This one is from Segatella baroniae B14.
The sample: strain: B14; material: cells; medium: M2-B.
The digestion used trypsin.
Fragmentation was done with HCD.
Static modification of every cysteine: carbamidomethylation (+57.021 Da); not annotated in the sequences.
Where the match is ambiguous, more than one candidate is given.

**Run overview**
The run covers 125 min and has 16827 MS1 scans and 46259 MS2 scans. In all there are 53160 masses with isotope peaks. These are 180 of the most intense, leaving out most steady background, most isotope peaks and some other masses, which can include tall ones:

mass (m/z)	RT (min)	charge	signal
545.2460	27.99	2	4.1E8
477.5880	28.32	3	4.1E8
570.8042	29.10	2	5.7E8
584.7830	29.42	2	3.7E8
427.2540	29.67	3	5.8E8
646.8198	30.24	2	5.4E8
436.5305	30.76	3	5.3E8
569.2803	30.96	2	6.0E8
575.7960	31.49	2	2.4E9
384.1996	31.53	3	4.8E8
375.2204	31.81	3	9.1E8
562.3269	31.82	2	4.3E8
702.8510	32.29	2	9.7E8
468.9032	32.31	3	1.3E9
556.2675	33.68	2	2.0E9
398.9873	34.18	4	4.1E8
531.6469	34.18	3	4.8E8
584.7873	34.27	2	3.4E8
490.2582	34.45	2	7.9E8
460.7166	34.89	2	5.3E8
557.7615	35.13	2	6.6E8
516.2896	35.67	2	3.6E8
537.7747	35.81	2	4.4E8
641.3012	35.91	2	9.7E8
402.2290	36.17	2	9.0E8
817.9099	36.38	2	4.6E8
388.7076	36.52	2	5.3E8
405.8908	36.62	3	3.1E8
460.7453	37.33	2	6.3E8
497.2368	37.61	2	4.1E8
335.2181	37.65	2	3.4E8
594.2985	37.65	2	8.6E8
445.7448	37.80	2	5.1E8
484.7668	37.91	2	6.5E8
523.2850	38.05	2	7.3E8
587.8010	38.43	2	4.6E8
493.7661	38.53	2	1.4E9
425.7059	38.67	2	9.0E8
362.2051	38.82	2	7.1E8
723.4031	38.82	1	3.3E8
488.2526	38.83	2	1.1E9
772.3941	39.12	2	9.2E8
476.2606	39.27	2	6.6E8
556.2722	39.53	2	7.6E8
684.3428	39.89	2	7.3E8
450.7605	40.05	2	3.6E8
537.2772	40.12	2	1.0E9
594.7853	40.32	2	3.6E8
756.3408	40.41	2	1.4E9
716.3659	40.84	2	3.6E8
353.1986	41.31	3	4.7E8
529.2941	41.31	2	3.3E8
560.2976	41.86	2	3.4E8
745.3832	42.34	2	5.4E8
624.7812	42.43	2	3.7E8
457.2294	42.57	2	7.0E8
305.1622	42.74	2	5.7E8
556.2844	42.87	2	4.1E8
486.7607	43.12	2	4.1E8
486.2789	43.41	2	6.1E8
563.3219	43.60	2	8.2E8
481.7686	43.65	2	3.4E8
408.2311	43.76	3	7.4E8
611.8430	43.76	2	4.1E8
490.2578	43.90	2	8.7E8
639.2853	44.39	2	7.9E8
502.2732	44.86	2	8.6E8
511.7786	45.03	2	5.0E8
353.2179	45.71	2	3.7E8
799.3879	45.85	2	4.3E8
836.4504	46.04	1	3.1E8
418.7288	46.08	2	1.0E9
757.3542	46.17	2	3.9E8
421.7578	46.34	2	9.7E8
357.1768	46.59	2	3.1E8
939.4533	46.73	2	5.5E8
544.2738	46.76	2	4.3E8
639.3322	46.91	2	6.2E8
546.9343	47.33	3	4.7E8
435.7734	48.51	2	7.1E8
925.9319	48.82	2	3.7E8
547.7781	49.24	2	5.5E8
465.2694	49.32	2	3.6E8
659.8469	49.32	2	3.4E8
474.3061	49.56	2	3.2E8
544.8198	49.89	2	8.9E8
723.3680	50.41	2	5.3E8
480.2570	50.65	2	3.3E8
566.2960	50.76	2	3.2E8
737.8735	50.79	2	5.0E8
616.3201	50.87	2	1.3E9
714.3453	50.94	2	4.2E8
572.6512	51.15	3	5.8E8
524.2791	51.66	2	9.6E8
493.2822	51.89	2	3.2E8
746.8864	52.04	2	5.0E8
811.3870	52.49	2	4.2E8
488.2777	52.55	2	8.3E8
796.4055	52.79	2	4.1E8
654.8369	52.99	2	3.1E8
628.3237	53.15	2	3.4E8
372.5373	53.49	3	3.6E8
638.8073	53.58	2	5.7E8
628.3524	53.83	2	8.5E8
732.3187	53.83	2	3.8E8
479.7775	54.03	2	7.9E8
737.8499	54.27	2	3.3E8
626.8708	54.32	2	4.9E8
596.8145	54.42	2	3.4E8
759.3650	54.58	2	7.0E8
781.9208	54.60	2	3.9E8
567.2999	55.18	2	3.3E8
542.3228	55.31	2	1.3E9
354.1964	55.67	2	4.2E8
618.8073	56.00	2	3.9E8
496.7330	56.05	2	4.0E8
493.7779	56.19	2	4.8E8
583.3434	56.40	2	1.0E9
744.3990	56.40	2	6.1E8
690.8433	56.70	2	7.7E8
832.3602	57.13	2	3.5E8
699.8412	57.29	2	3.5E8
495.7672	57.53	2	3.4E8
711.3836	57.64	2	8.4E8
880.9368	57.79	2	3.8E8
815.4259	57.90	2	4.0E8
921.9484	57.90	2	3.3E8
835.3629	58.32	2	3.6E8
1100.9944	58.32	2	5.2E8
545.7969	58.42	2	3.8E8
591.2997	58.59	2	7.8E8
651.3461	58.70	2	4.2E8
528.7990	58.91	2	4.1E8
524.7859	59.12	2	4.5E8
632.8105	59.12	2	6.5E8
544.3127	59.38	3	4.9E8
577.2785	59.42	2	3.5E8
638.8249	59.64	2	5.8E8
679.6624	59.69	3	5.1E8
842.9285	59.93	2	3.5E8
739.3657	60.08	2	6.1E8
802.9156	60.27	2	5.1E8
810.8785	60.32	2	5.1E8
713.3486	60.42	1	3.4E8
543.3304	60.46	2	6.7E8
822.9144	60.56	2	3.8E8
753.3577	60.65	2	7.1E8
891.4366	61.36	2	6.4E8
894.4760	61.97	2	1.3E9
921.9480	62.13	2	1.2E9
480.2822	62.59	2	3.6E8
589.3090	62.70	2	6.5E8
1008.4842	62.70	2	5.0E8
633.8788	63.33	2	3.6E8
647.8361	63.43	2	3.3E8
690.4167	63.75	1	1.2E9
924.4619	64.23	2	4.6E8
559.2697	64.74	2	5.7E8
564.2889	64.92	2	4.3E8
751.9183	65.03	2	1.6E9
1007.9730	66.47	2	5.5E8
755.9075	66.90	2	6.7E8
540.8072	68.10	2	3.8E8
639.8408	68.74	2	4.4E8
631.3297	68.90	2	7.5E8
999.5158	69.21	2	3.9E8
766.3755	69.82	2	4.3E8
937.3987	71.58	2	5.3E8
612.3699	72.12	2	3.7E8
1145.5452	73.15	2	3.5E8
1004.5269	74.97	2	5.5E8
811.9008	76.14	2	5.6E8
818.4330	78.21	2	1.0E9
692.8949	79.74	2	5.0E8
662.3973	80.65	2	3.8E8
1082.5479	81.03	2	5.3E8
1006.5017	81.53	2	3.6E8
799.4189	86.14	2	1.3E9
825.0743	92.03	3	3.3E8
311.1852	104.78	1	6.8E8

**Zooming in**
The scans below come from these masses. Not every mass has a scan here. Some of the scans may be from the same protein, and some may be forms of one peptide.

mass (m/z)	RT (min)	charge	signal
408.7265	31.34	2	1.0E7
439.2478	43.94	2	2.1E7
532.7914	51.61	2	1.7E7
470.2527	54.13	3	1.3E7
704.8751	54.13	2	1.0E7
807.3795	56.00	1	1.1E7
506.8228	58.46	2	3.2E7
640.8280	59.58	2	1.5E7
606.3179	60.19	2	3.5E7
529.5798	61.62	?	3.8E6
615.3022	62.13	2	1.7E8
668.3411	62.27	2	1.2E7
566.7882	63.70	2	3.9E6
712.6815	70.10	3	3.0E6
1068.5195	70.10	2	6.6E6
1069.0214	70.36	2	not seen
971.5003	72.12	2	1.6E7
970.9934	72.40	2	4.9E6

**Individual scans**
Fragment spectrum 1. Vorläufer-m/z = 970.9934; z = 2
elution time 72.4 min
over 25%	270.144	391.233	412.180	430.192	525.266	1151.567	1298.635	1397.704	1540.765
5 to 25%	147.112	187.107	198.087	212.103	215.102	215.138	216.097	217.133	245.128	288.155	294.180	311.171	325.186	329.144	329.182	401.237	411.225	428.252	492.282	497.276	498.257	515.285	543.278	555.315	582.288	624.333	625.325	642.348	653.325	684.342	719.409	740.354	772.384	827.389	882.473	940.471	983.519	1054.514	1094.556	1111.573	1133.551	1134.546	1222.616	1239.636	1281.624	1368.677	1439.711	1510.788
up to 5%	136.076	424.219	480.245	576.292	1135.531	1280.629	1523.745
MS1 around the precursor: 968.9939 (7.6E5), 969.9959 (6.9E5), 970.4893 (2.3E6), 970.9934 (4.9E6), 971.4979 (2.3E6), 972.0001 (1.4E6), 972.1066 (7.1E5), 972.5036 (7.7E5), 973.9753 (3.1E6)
Labelled peaks:
ion	m/z
y1 +K	147.112
y2 +F	294.180
y3 +P	391.233
y4 +T	492.282
y6 +NL	719.409
y7 +Y	882.473
y8 +T	983.519
y9 +Q	1111.573
y10 +Q	1239.636
y11 +E	1368.677
y12 +A	1439.711
y13 +T	1540.765
b3 +SSL	288.155
b4 +L	401.237
y9-NH3	1094.556
y13-NH3	1523.745
b3-H2O	270.144
b6-H2O	555.315
b9-H2O	940.471
internal-NLT-H2O	311.171
internal-NLT	329.182
Imm-Y	136.076
Interpretation: SSLLTAEQQTYNLTPFK
How sure: 0.90
Source protein: Putative outer membrane receptor (PBR_0299, D8E075, Segatella baroniae)
Probable second peptide in the scan: DVNTLVFPNLSSANSAYK (2+, m/z 970.49): b2 215.102, b3 329.144, b4 430.192, b5 543.278, y5 582.288, b6 642.348, y6 653.325, y7 740.354, y8 827.389, y10 1054.514, y11 1151.567, y12 1298.635, y13 1397.704, y14 1510.788

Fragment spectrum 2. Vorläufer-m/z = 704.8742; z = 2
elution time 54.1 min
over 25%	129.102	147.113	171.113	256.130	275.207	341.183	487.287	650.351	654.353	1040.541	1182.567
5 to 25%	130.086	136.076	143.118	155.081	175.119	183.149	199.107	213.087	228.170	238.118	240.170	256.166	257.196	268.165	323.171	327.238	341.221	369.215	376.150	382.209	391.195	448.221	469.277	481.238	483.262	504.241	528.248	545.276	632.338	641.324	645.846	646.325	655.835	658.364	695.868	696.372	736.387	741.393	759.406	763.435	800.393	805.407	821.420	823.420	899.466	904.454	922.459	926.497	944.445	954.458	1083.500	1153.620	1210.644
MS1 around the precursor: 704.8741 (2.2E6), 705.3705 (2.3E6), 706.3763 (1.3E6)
Labelled peaks:
ion	m/z
y1 +K	147.113
y2 +K	275.207
y4 +PD	487.287
y5 +Y	650.351
y6 +L	763.435
y7 +Y	926.497
y8 +N	1040.541
y9 +L	1153.620
y10 +G	1210.644
y11 2+ +P	654.353
b2 +TP	199.107
b3 +G	256.130
b4 +L	369.215
b5 +N	483.262
b6 +Y	646.325
b7 +L	759.406
b8 +Y	922.459
y1-H2O	129.102
y1-NH3	130.086
y2-H2O	257.196
y4-H2O	469.277
y5-H2O	632.338
y11-NH3 2+	645.846
b3-H2O	238.118
b7-H2O	741.393
b8-H2O	904.454
a2	171.113
a4	341.221
prec-H2O 2+	695.868
internal-PG	155.081
internal-PD	213.087
internal-PGL	268.165
internal-PDK	341.183
internal-YPD	376.150
internal-PGLN	382.209
internal-LNY	391.195
internal-GLNY	448.221
internal-PGLNY	545.276
Imm-Y	136.076
prec-H2O 2+ iso1	696.372
Interpretation: TPGLNYLYPDKK
How sure: 0.99
Source protein: Putative outer membrane receptor (PBR_0299, D8E075, Segatella baroniae)

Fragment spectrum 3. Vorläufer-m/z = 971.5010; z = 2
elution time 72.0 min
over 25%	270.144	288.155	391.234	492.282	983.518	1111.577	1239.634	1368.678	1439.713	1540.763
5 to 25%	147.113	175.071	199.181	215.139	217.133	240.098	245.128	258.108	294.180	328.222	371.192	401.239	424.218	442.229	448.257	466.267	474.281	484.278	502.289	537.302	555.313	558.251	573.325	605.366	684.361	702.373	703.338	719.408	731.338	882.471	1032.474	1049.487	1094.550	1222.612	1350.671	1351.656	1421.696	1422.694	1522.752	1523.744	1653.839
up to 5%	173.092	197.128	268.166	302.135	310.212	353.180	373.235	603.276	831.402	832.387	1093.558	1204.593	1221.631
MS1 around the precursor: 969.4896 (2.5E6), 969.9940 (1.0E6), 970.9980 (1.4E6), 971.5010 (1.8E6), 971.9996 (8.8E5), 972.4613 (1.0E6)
Labelled peaks:
ion	m/z
y1 +K	147.113
y2 +F	294.180
y3 +P	391.234
y4 +T	492.282
y5 +L	605.366
y6 +N	719.408
y7 +Y	882.471
y8 +T	983.518
y9 +Q	1111.577
y10 +Q	1239.634
y11 +E	1368.678
y12 +A	1439.713
y13 +T	1540.763
y14 +L	1653.839
b2 +SS	175.071
b3 +L	288.155
b4 +L	401.239
b5 +T	502.289
b6 +A	573.325
b7 +E	702.373
y9-H2O	1093.558
y9-NH3	1094.550
y10-H2O	1221.631
y11-H2O	1350.671
y11-NH3	1351.656
y12-H2O	1421.696
y12-NH3	1422.694
y13-H2O	1522.752
y13-NH3	1523.744
b3-H2O	270.144
b5-H2O	484.278
b6-H2O	555.313
b7-H2O	684.361
b11-H2O	1204.593
internal-TA	173.092
internal-LT-H2O	197.128
internal-LT	215.139
internal-PF-CO	217.133
internal-EQ-H2O	240.098
internal-PF	245.128
internal-EQ	258.108
internal-TAE	302.135
internal-LLT-H2O	310.212
internal-LLT	328.222
Interpretation: SSLLTAEQQTYNLTPFK isolated at M+1
How sure: 0.99
Source protein: Putative outer membrane receptor (PBR_0299, D8E075, Segatella baroniae)

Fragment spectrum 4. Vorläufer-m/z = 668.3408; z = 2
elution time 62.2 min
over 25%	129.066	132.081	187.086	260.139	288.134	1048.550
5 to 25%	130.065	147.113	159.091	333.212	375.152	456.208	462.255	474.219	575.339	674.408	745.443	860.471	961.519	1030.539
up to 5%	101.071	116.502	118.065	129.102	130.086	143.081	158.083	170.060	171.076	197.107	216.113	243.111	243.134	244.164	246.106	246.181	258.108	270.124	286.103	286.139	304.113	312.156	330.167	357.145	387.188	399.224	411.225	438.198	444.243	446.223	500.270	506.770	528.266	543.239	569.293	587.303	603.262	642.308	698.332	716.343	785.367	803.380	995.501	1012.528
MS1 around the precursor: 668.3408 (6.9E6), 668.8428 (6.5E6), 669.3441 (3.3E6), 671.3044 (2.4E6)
Labelled peaks:
ion	m/z
y1 +K	147.113
y2 +V	246.181
y3 +S	333.212
y4 +E	462.255
y5 +I	575.339
y6 +V	674.408
y7 +A	745.443
y8 +D	860.471
y9 +T	961.519
y10 +S	1048.550
b2 +TW	288.134
y1-H2O	129.102
y1-NH3	130.086
y4-H2O	444.243
y10-H2O	1030.539
b2-H2O	270.124
a2	260.139
internal-IE	243.134
internal-STD-H2O	286.103
internal-DAV	286.139
internal-STD	304.113
internal-IES-H2O	312.156
internal-IES	330.167
internal-STDA	375.152
internal-TDAV	387.188
internal-DAVI	399.224
Imm-W	159.091
Interpretation: TWSTDAVIESVK
How sure: 0.99
Source protein: Putative outer membrane receptor (PBR_0299, D8E075, Segatella baroniae)

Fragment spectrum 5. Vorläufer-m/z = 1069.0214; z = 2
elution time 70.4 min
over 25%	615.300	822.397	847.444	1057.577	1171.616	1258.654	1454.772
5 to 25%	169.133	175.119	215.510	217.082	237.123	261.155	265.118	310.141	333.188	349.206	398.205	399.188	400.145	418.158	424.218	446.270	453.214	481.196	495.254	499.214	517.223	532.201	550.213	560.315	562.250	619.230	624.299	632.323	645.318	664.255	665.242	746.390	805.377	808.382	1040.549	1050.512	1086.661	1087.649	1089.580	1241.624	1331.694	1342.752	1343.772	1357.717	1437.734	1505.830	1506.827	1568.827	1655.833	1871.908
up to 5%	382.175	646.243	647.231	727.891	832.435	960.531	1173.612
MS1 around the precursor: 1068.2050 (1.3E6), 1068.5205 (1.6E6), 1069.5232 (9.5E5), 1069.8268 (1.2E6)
Labelled peaks:
ion	m/z
y1 +R	175.119
y3 +SA	333.188
y4 +L	446.270
y5 +N	560.315
y6 +W	746.390
y7 +T	847.444
y8 +I	960.531
y9 +P	1057.577
y10 +N	1171.616
y11 +S	1258.654
y12 +V	1357.717
y13 +P	1454.772
y13 2+	727.891
y14 +N	1568.827
y15 +S	1655.833
y17 +TD	1871.908
b2 +TY	265.118
b4 +TD	481.196
y9-NH3	1040.549
y11-NH3	1241.624
y13-NH3	1437.734
b5-H2O	550.213
b6-H2O	664.255
b6-NH3	665.242
a2	237.123
internal-TD	217.082
internal-SNPV	398.205
internal-TDSN	418.158
internal-PVSNP	495.254
Interpretation: TYTDSNPVSNPITWNLSAR isolated at M+1
How sure: 0.99
Source protein: Putative outer membrane receptor (PBR_0299, D8E075, Segatella baroniae)

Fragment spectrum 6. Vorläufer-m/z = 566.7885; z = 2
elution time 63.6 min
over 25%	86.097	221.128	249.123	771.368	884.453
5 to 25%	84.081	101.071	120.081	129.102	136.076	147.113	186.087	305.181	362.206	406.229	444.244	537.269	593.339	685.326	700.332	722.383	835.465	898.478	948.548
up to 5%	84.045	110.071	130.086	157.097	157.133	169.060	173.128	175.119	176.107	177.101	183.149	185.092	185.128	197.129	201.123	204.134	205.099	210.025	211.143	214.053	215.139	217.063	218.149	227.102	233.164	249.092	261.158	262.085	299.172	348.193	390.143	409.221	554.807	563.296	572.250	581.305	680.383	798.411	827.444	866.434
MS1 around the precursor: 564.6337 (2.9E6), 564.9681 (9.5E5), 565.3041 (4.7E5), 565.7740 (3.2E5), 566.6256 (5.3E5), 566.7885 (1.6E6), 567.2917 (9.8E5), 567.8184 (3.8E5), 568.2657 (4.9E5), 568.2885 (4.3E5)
Labelled peaks:
ion	m/z
y1 +K	147.113
y2 +G	204.134
y3 +T	305.181
y4 +T	406.229
y5 +M	537.269
y6 +Y	700.332
y7 +A	771.368
y8 +L	884.453
b2 +TF	249.123
b3 +L	362.206
y1-H2O	129.102
y1-NH3	130.086
y8-H2O	866.434
a2	221.128
internal-LA-CO	157.133
internal-LA	185.128
internal-FL-CO	233.164
internal-FL	261.158
internal-LAY	348.193
Imm-K-NH3	84.081
Imm-L/I	86.097
Imm-F	120.081
Imm-Y	136.076
Interpretation: TFLAYMTTGK
How sure: 0.99
Source protein: Putative outer membrane receptor (PBR_0299, D8E075, Segatella baroniae)

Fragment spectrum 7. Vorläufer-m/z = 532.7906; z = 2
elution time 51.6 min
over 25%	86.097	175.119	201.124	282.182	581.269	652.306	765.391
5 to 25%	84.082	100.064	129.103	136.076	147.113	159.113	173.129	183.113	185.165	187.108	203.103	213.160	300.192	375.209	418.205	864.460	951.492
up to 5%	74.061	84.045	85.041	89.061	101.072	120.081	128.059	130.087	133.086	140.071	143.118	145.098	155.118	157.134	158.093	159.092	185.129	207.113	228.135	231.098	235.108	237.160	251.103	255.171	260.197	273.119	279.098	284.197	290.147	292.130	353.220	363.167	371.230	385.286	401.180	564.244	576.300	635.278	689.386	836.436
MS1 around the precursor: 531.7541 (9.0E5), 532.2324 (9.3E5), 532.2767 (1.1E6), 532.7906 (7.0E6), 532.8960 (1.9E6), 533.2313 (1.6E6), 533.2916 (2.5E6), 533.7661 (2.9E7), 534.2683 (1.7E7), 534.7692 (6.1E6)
Labelled peaks:
ion	m/z
y1 +R	175.119
y2 +D	290.147
y3 +Q	418.205
y4 +Y	581.269
y5 +A	652.306
y6 +L	765.391
y7 +V	864.460
y8 +S	951.492
b2 +IS	201.124
b3 +V	300.192
y1-NH3	158.093
y2-NH3	273.119
y3-NH3	401.180
y4-NH3	564.244
y5-NH3	635.278
b2-H2O	183.113
b3-H2O	282.182
a2	173.129
internal-LA-CO	157.134
internal-SV-CO	159.113
internal-LA	185.129
internal-VL-CO	185.165
internal-SV	187.108
internal-AY-CO	207.113
internal-VL	213.160
internal-AY	235.108
internal-VLA	284.197
internal-YQ	292.130
internal-AYQ	363.167
internal-SVLA	371.230
Imm-Q-NH3	84.045
Imm-L/I	86.097
Imm-Q	101.072
Imm-Y	136.076
Interpretation: ISVLAYQDR
How sure: 0.99
Source protein: Putative outer membrane receptor (PBR_0299, D8E075, Segatella baroniae)

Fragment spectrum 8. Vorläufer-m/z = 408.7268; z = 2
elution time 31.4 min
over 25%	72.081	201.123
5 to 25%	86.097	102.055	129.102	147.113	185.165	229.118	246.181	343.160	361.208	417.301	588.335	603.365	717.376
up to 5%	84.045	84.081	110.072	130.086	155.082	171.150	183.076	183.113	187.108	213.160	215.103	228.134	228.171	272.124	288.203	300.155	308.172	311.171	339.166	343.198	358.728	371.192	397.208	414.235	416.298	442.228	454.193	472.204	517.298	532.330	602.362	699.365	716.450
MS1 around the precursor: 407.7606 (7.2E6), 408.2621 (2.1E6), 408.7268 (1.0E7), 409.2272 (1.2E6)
Labelled peaks:
ion	m/z
y1 +K	147.113
y2 +V	246.181
y3 +D	361.208
y5 +GV	517.298
y6 +A	588.335
y7 +E	717.376
b2 +VE	229.118
b3 +A	300.155
y1-H2O	129.102
y1-NH3	130.086
y2-H2O	228.171
y3-H2O	343.198
y7-H2O	699.365
b4-H2O	339.166
a2	201.123
internal-VD-CO	187.108
internal-VD	215.103
internal-AGV	228.134
internal-GVD	272.124
internal-AGVD	343.160
internal-GVDV	371.192
Imm-V	72.081
Imm-E-H2O	84.045
Imm-K-NH3	84.081
Imm-E	102.055
Interpretation: VEAGVDVK
How sure: 0.99
Source protein: Putative outer membrane receptor (PBR_0299, D8E075, Segatella baroniae)

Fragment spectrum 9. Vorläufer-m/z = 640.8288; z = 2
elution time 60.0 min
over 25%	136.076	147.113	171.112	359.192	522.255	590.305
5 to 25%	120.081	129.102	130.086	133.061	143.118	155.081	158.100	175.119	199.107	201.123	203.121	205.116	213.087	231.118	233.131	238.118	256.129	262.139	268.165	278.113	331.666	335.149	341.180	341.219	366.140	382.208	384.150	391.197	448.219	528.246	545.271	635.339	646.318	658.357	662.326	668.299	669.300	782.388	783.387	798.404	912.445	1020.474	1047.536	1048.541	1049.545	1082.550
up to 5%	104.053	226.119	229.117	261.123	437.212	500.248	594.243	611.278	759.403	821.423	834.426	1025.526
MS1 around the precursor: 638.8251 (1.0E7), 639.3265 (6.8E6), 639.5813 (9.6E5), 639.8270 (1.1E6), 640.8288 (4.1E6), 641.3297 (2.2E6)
Compared with scan 2, the neutral mass is about 128.09 Da lighter. The peaks in common include that scan's b2, b3, b6, b7 and y1. Moved by the same mass: scan 2's y4 to 359.192 (y3 here), y5 to 522.255 (y4 here), y6 to 635.339 (y5 here), y7 to 798.404 (y6 here), y8 to 912.445 (y7 here).
Labelled peaks:
ion	m/z
y1 +K	147.113
y2 +D	262.139
y3 +P	359.192
y4 +Y	522.255
y5 +L	635.339
y6 +Y	798.404
y7 +N	912.445
y8 +L	1025.526
y9 +G	1082.550
y10 2+ +P	590.305
b2 +TP	199.107
b3 +G	256.129
b6 +LNY	646.318
b7 +L	759.403
y1-H2O	129.102
y1-NH3	130.086
y3-H2O	341.180
b3-H2O	238.118
a2	171.112
internal-PG	155.081
internal-PD	213.087
internal-YP	261.123
internal-PGL	268.165
internal-NY	278.113
internal-PGLN	382.208
internal-LNY	391.197
internal-GLNY	448.219
internal-PGLNY	545.271
internal-PGLNYL	658.357
Imm-Y	136.076
Interpretation: TPGLNYLYPDK
How sure: 0.99
Source protein: Putative outer membrane receptor (PBR_0299, D8E075, Segatella baroniae)

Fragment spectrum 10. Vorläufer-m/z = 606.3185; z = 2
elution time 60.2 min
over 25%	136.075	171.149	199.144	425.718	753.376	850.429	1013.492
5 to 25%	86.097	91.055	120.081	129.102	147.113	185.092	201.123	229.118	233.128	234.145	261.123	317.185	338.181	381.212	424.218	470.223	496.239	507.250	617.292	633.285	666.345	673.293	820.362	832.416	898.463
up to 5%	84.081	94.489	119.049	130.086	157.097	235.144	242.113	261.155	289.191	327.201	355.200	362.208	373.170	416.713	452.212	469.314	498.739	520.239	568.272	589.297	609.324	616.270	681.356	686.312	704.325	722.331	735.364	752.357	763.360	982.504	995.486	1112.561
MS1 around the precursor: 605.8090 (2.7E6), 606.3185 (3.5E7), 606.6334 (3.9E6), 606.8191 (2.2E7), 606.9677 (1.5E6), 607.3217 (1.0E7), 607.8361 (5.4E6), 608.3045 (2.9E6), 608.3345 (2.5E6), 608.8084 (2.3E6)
Labelled peaks:
ion	m/z
y1 +K	147.113
y2 +S	234.145
y3 +F	381.212
y4 +D	496.239
y5 +L	609.324
y6 +G	666.345
y7 +S	753.376
y8 +P	850.429
y8 2+	425.718
y9 +Y	1013.492
y9 2+	507.250
y10 +V	1112.561
b2 +VV	199.144
b3 +Y	362.208
y1-H2O	129.102
y1-NH3	130.086
y7-H2O	735.364
y8-H2O	832.416
y8-H2O 2+	416.713
y9-H2O	995.486
y9-NH3 2+	498.739
a2	171.149
internal-PS-CO	157.097
internal-PS	185.092
internal-LD-CO	201.123
internal-LD	229.118
internal-YP-CO	233.128
internal-PSG	242.113
internal-YP	261.123
internal-PSGL	355.200
internal-SGLD	373.170
internal-PSGLD	470.223
internal-PSGLDF	617.292
Imm-K-NH3	84.081
Imm-L/I	86.097
Imm-F	120.081
Imm-Y	136.075
Interpretation: VVYPSGLDFSK
How sure: 0.99
Source protein: Putative outer membrane receptor (PBR_0299, D8E075, Segatella baroniae)

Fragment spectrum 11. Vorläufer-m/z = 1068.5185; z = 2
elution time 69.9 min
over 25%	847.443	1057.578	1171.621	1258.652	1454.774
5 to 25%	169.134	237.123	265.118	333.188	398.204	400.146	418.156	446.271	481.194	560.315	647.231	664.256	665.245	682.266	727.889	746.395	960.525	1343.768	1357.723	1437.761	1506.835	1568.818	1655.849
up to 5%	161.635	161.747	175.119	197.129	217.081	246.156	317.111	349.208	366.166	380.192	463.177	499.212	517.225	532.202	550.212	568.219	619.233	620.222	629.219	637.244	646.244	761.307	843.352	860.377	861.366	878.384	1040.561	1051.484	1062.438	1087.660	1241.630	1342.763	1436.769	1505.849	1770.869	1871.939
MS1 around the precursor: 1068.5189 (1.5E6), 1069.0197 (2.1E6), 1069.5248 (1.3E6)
Labelled peaks:
ion	m/z
y1 +R	175.119
y2 +A	246.156
y3 +S	333.188
y4 +L	446.271
y5 +N	560.315
y6 +W	746.395
y7 +T	847.443
y8 +I	960.525
y9 +P	1057.578
y10 +N	1171.621
y11 +S	1258.652
y12 +V	1357.723
y13 +P	1454.774
y13 2+	727.889
y14 +N	1568.818
y15 +S	1655.849
y16 +D	1770.869
y17 +T	1871.939
b2 +TY	265.118
b3 +T	366.166
b4 +D	481.194
b5 +S	568.219
b6 +N	682.266
b8 +PV	878.384
y9-NH3	1040.561
y11-NH3	1241.630
y13-H2O	1436.769
b4-H2O	463.177
b5-H2O	550.212
b6-H2O	664.256
b6-NH3	665.245
b7-H2O	761.307
b8-H2O	860.377
b8-NH3	861.366
b10-NH3	1062.438
a2	237.123
internal-PV-CO	169.134
internal-PV	197.129
internal-TD	217.081
internal-DSN	317.111
internal-SNPV	398.204
internal-TDSN	418.156
Interpretation: TYTDSNPVSNPITWNLSAR
How sure: 0.99
Source protein: Putative outer membrane receptor (PBR_0299, D8E075, Segatella baroniae)

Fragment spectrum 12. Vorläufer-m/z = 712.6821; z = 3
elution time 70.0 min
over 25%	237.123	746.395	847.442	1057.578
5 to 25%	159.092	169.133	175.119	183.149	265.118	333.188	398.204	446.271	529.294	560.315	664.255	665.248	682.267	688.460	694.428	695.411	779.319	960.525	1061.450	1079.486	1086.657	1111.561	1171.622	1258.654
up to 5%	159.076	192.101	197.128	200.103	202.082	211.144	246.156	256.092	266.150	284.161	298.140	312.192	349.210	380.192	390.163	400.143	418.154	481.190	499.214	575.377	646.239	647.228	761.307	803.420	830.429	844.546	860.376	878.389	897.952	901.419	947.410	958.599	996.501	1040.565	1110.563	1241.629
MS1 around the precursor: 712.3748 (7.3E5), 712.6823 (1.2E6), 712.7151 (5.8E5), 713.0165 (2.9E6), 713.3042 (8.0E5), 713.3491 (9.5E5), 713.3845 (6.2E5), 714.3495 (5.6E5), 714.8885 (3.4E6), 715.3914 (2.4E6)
Same neutral mass as scan 11, in a different charge state and at about the same time. Recurring here: scan 11's y4, y5, y6, y7, y8, y9, y10 and y11.
Labelled peaks:
ion	m/z
y1 +R	175.119
y2 +A	246.156
y3 +S	333.188
y4 +L	446.271
y5 +N	560.315
y6 +W	746.395
y7 +T	847.442
y8 +I	960.525
y9 +P	1057.578
y9 2+	529.294
y10 +N	1171.622
y11 +S	1258.654
b2 +TY	265.118
b4 +TD	481.190
b6 +SN	682.267
b7 +P	779.319
b8 +V	878.389
y11-NH3	1241.629
b6-H2O	664.255
b6-NH3	665.248
b7-H2O	761.307
b8-H2O	860.376
b9-H2O	947.410
b10-H2O	1061.450
a2	237.123
internal-SA	159.076
internal-PV-CO	169.133
internal-PI-CO	183.149
internal-PV	197.128
internal-SN	202.082
internal-PI	211.144
internal-PVS-H2O	266.150
internal-PVS	284.161
internal-PIT	312.192
internal-SNPV	398.204
internal-TDSN	418.154
Imm-W	159.092
Interpretation: TYTDSNPVSNPITWNLSAR
How sure: 0.99
Source protein: Putative outer membrane receptor (PBR_0299, D8E075, Segatella baroniae)

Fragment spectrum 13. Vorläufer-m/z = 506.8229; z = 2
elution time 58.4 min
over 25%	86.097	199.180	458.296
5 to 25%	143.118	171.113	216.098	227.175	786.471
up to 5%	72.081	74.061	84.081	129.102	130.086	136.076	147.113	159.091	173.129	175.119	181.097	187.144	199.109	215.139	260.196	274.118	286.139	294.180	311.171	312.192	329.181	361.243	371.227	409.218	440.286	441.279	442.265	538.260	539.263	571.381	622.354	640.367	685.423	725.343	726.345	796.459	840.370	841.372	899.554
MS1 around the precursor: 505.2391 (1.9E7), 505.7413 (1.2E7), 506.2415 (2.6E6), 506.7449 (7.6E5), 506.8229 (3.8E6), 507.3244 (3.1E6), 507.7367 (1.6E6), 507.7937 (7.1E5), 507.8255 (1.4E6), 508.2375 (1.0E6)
Labelled peaks:
ion	m/z
y1 +K	147.113
y2 +L	260.196
y3 +T	361.243
y4 +P	458.296
y5 +I	571.381
y6 +N	685.423
y7 +T	786.471
y8 +I	899.554
b2 +II	227.175
b4 +TN	442.265
y1-H2O	129.102
y1-NH3	130.086
y4-H2O	440.286
a2	199.180
internal-PT-CO	171.113
internal-PT-H2O	181.097
internal-IT-CO	187.144
internal-PT	199.109
internal-IT	215.139
internal-TN	216.098
internal-IPT-H2O	294.180
internal-ITN-H2O	311.171
internal-IPT	312.192
internal-ITN	329.181
Imm-T	74.061
Imm-K-NH3	84.081
Imm-L/I	86.097
Interpretation: IITNIPTLK
How sure: 0.99
Source protein: Putative outer membrane receptor (PBR_0299, D8E075, Segatella baroniae)

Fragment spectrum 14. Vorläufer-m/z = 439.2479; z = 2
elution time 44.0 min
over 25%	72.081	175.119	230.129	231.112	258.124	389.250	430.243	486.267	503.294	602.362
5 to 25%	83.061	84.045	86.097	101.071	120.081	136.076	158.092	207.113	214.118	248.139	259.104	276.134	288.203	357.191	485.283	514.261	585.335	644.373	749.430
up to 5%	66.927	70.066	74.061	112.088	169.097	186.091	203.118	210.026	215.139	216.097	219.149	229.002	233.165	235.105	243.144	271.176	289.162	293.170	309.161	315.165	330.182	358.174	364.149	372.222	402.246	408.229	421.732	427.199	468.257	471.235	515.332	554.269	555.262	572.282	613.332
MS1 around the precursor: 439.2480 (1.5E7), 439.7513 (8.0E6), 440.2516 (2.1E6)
Labelled peaks:
ion	m/z
y1 +R	175.119
y2 +L	288.203
y3 +T	389.250
y4 +N	503.294
y5 +V	602.362
y6 +F	749.430
b2 +QF	276.134
y1-NH3	158.092
y2-NH3	271.176
y3-NH3	372.222
y4-H2O	485.283
y4-NH3	486.267
y4-H2O 2+	243.144
y5-NH3	585.335
y5-NH3 2+	293.170
b2-H2O	258.124
b2-NH3	259.104
b3-H2O	357.191
b3-NH3	358.174
b4-H2O	471.235
b5-H2O	572.282
a1	101.071
a2	248.139
prec-H2O 2+	430.243
internal-VN	214.118
internal-TL	215.139
internal-NT	216.097
internal-VNT	315.165
Imm-V	72.081
Imm-T	74.061
Imm-Q-NH3	84.045
Imm-L/I	86.097
Imm-R-NH3	112.088
Imm-F	120.081
Interpretation: QFVNTLR
How sure: 0.99
Source protein: Putative outer membrane receptor (PBR_0299, D8E075, Segatella baroniae)
Probable second peptide in the scan: YAEIIGGR (2+, m/z 439.74): y3 289.162, b3 364.149, y4 402.246, y5 515.332, y6 644.373

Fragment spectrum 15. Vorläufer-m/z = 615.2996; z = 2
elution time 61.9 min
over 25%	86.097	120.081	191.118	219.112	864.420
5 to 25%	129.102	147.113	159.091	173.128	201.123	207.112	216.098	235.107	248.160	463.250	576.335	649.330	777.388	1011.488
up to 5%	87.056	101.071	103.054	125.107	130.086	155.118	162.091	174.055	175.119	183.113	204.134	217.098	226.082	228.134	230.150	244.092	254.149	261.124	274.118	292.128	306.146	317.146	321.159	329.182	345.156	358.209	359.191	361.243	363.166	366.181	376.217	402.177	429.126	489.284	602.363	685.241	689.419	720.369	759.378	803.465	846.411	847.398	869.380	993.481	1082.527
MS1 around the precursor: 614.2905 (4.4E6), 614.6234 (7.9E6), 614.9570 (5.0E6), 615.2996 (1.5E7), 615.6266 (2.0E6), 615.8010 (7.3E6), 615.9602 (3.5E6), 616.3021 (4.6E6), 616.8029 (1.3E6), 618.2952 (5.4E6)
Labelled peaks:
ion	m/z
y1 +K	147.113
y2 +T	248.160
y3 +Q	376.217
y4 +S	463.250
y5 +W	649.330
y6 +A	720.369
y7 +G	777.388
y8 +S	864.420
y9 +F	1011.488
y10 +A	1082.527
b2 +FA	219.112
b3 +F	366.181
y1-H2O	129.102
y1-NH3	130.086
y2-H2O	230.150
y3-H2O	358.209
y3-NH3	359.191
y7-H2O	759.378
y8-H2O	846.411
y8-NH3	847.398
y9-H2O	993.481
a2	191.118
internal-FS-CO	207.112
internal-SQ	216.098
internal-FS-H2O	217.098
internal-FS	235.107
internal-WS	274.118
internal-FSG	292.128
internal-AFS	306.146
internal-SQT	317.146
internal-AWS	345.156
internal-AFSG	363.166
internal-WSQ	402.177
Imm-Q	101.071
Imm-F	120.081
Imm-W	159.091
Interpretation: FAFSGAWSQTK
How sure: 0.99
Source protein: Putative outer membrane receptor (PBR_0299, D8E075, Segatella baroniae)

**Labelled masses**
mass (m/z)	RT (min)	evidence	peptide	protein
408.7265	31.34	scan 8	VEAGVDVK	Putative outer membrane receptor (D8E075)
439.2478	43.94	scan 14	QFVNTLR	Putative outer membrane receptor (D8E075)
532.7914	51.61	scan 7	ISVLAYQDR	Putative outer membrane receptor (D8E075)
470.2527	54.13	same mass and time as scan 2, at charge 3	TPGLNYLYPDKK	Putative outer membrane receptor (D8E075)
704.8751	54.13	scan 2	TPGLNYLYPDKK	Putative outer membrane receptor (D8E075)
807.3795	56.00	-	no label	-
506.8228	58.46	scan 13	IITNIPTLK	Putative outer membrane receptor (D8E075)
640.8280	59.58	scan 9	TPGLNYLYPDK	Putative outer membrane receptor (D8E075)
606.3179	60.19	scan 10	VVYPSGLDFSK	Putative outer membrane receptor (D8E075)
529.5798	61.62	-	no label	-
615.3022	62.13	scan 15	FAFSGAWSQTK	Putative outer membrane receptor (D8E075)
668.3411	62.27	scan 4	TWSTDAVIESVK	Putative outer membrane receptor (D8E075)
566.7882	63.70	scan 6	TFLAYMTTGK	Putative outer membrane receptor (D8E075)
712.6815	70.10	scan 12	TYTDSNPVSNPITWNLSAR	Putative outer membrane receptor (D8E075)
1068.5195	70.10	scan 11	TYTDSNPVSNPITWNLSAR	Putative outer membrane receptor (D8E075)
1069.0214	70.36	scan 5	TYTDSNPVSNPITWNLSAR isolated at M+1	Putative outer membrane receptor (D8E075)
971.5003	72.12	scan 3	SSLLTAEQQTYNLTPFK isolated at M+1	Putative outer membrane receptor (D8E075)
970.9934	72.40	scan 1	SSLLTAEQQTYNLTPFK	Putative outer membrane receptor (D8E075)

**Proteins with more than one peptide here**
- Scans 1, 2, 3, 4, 5, 6, 7, 8, 9, 10, 11, 12, 13, 14 and 15: 12 peptides of Putative outer membrane receptor (PBR_0299, D8E075, Segatella baroniae). These scans cover residues 545-556, 599-606, 613-621, 650-659, 687-737, 740-755 and 810-828 of its 848 residues.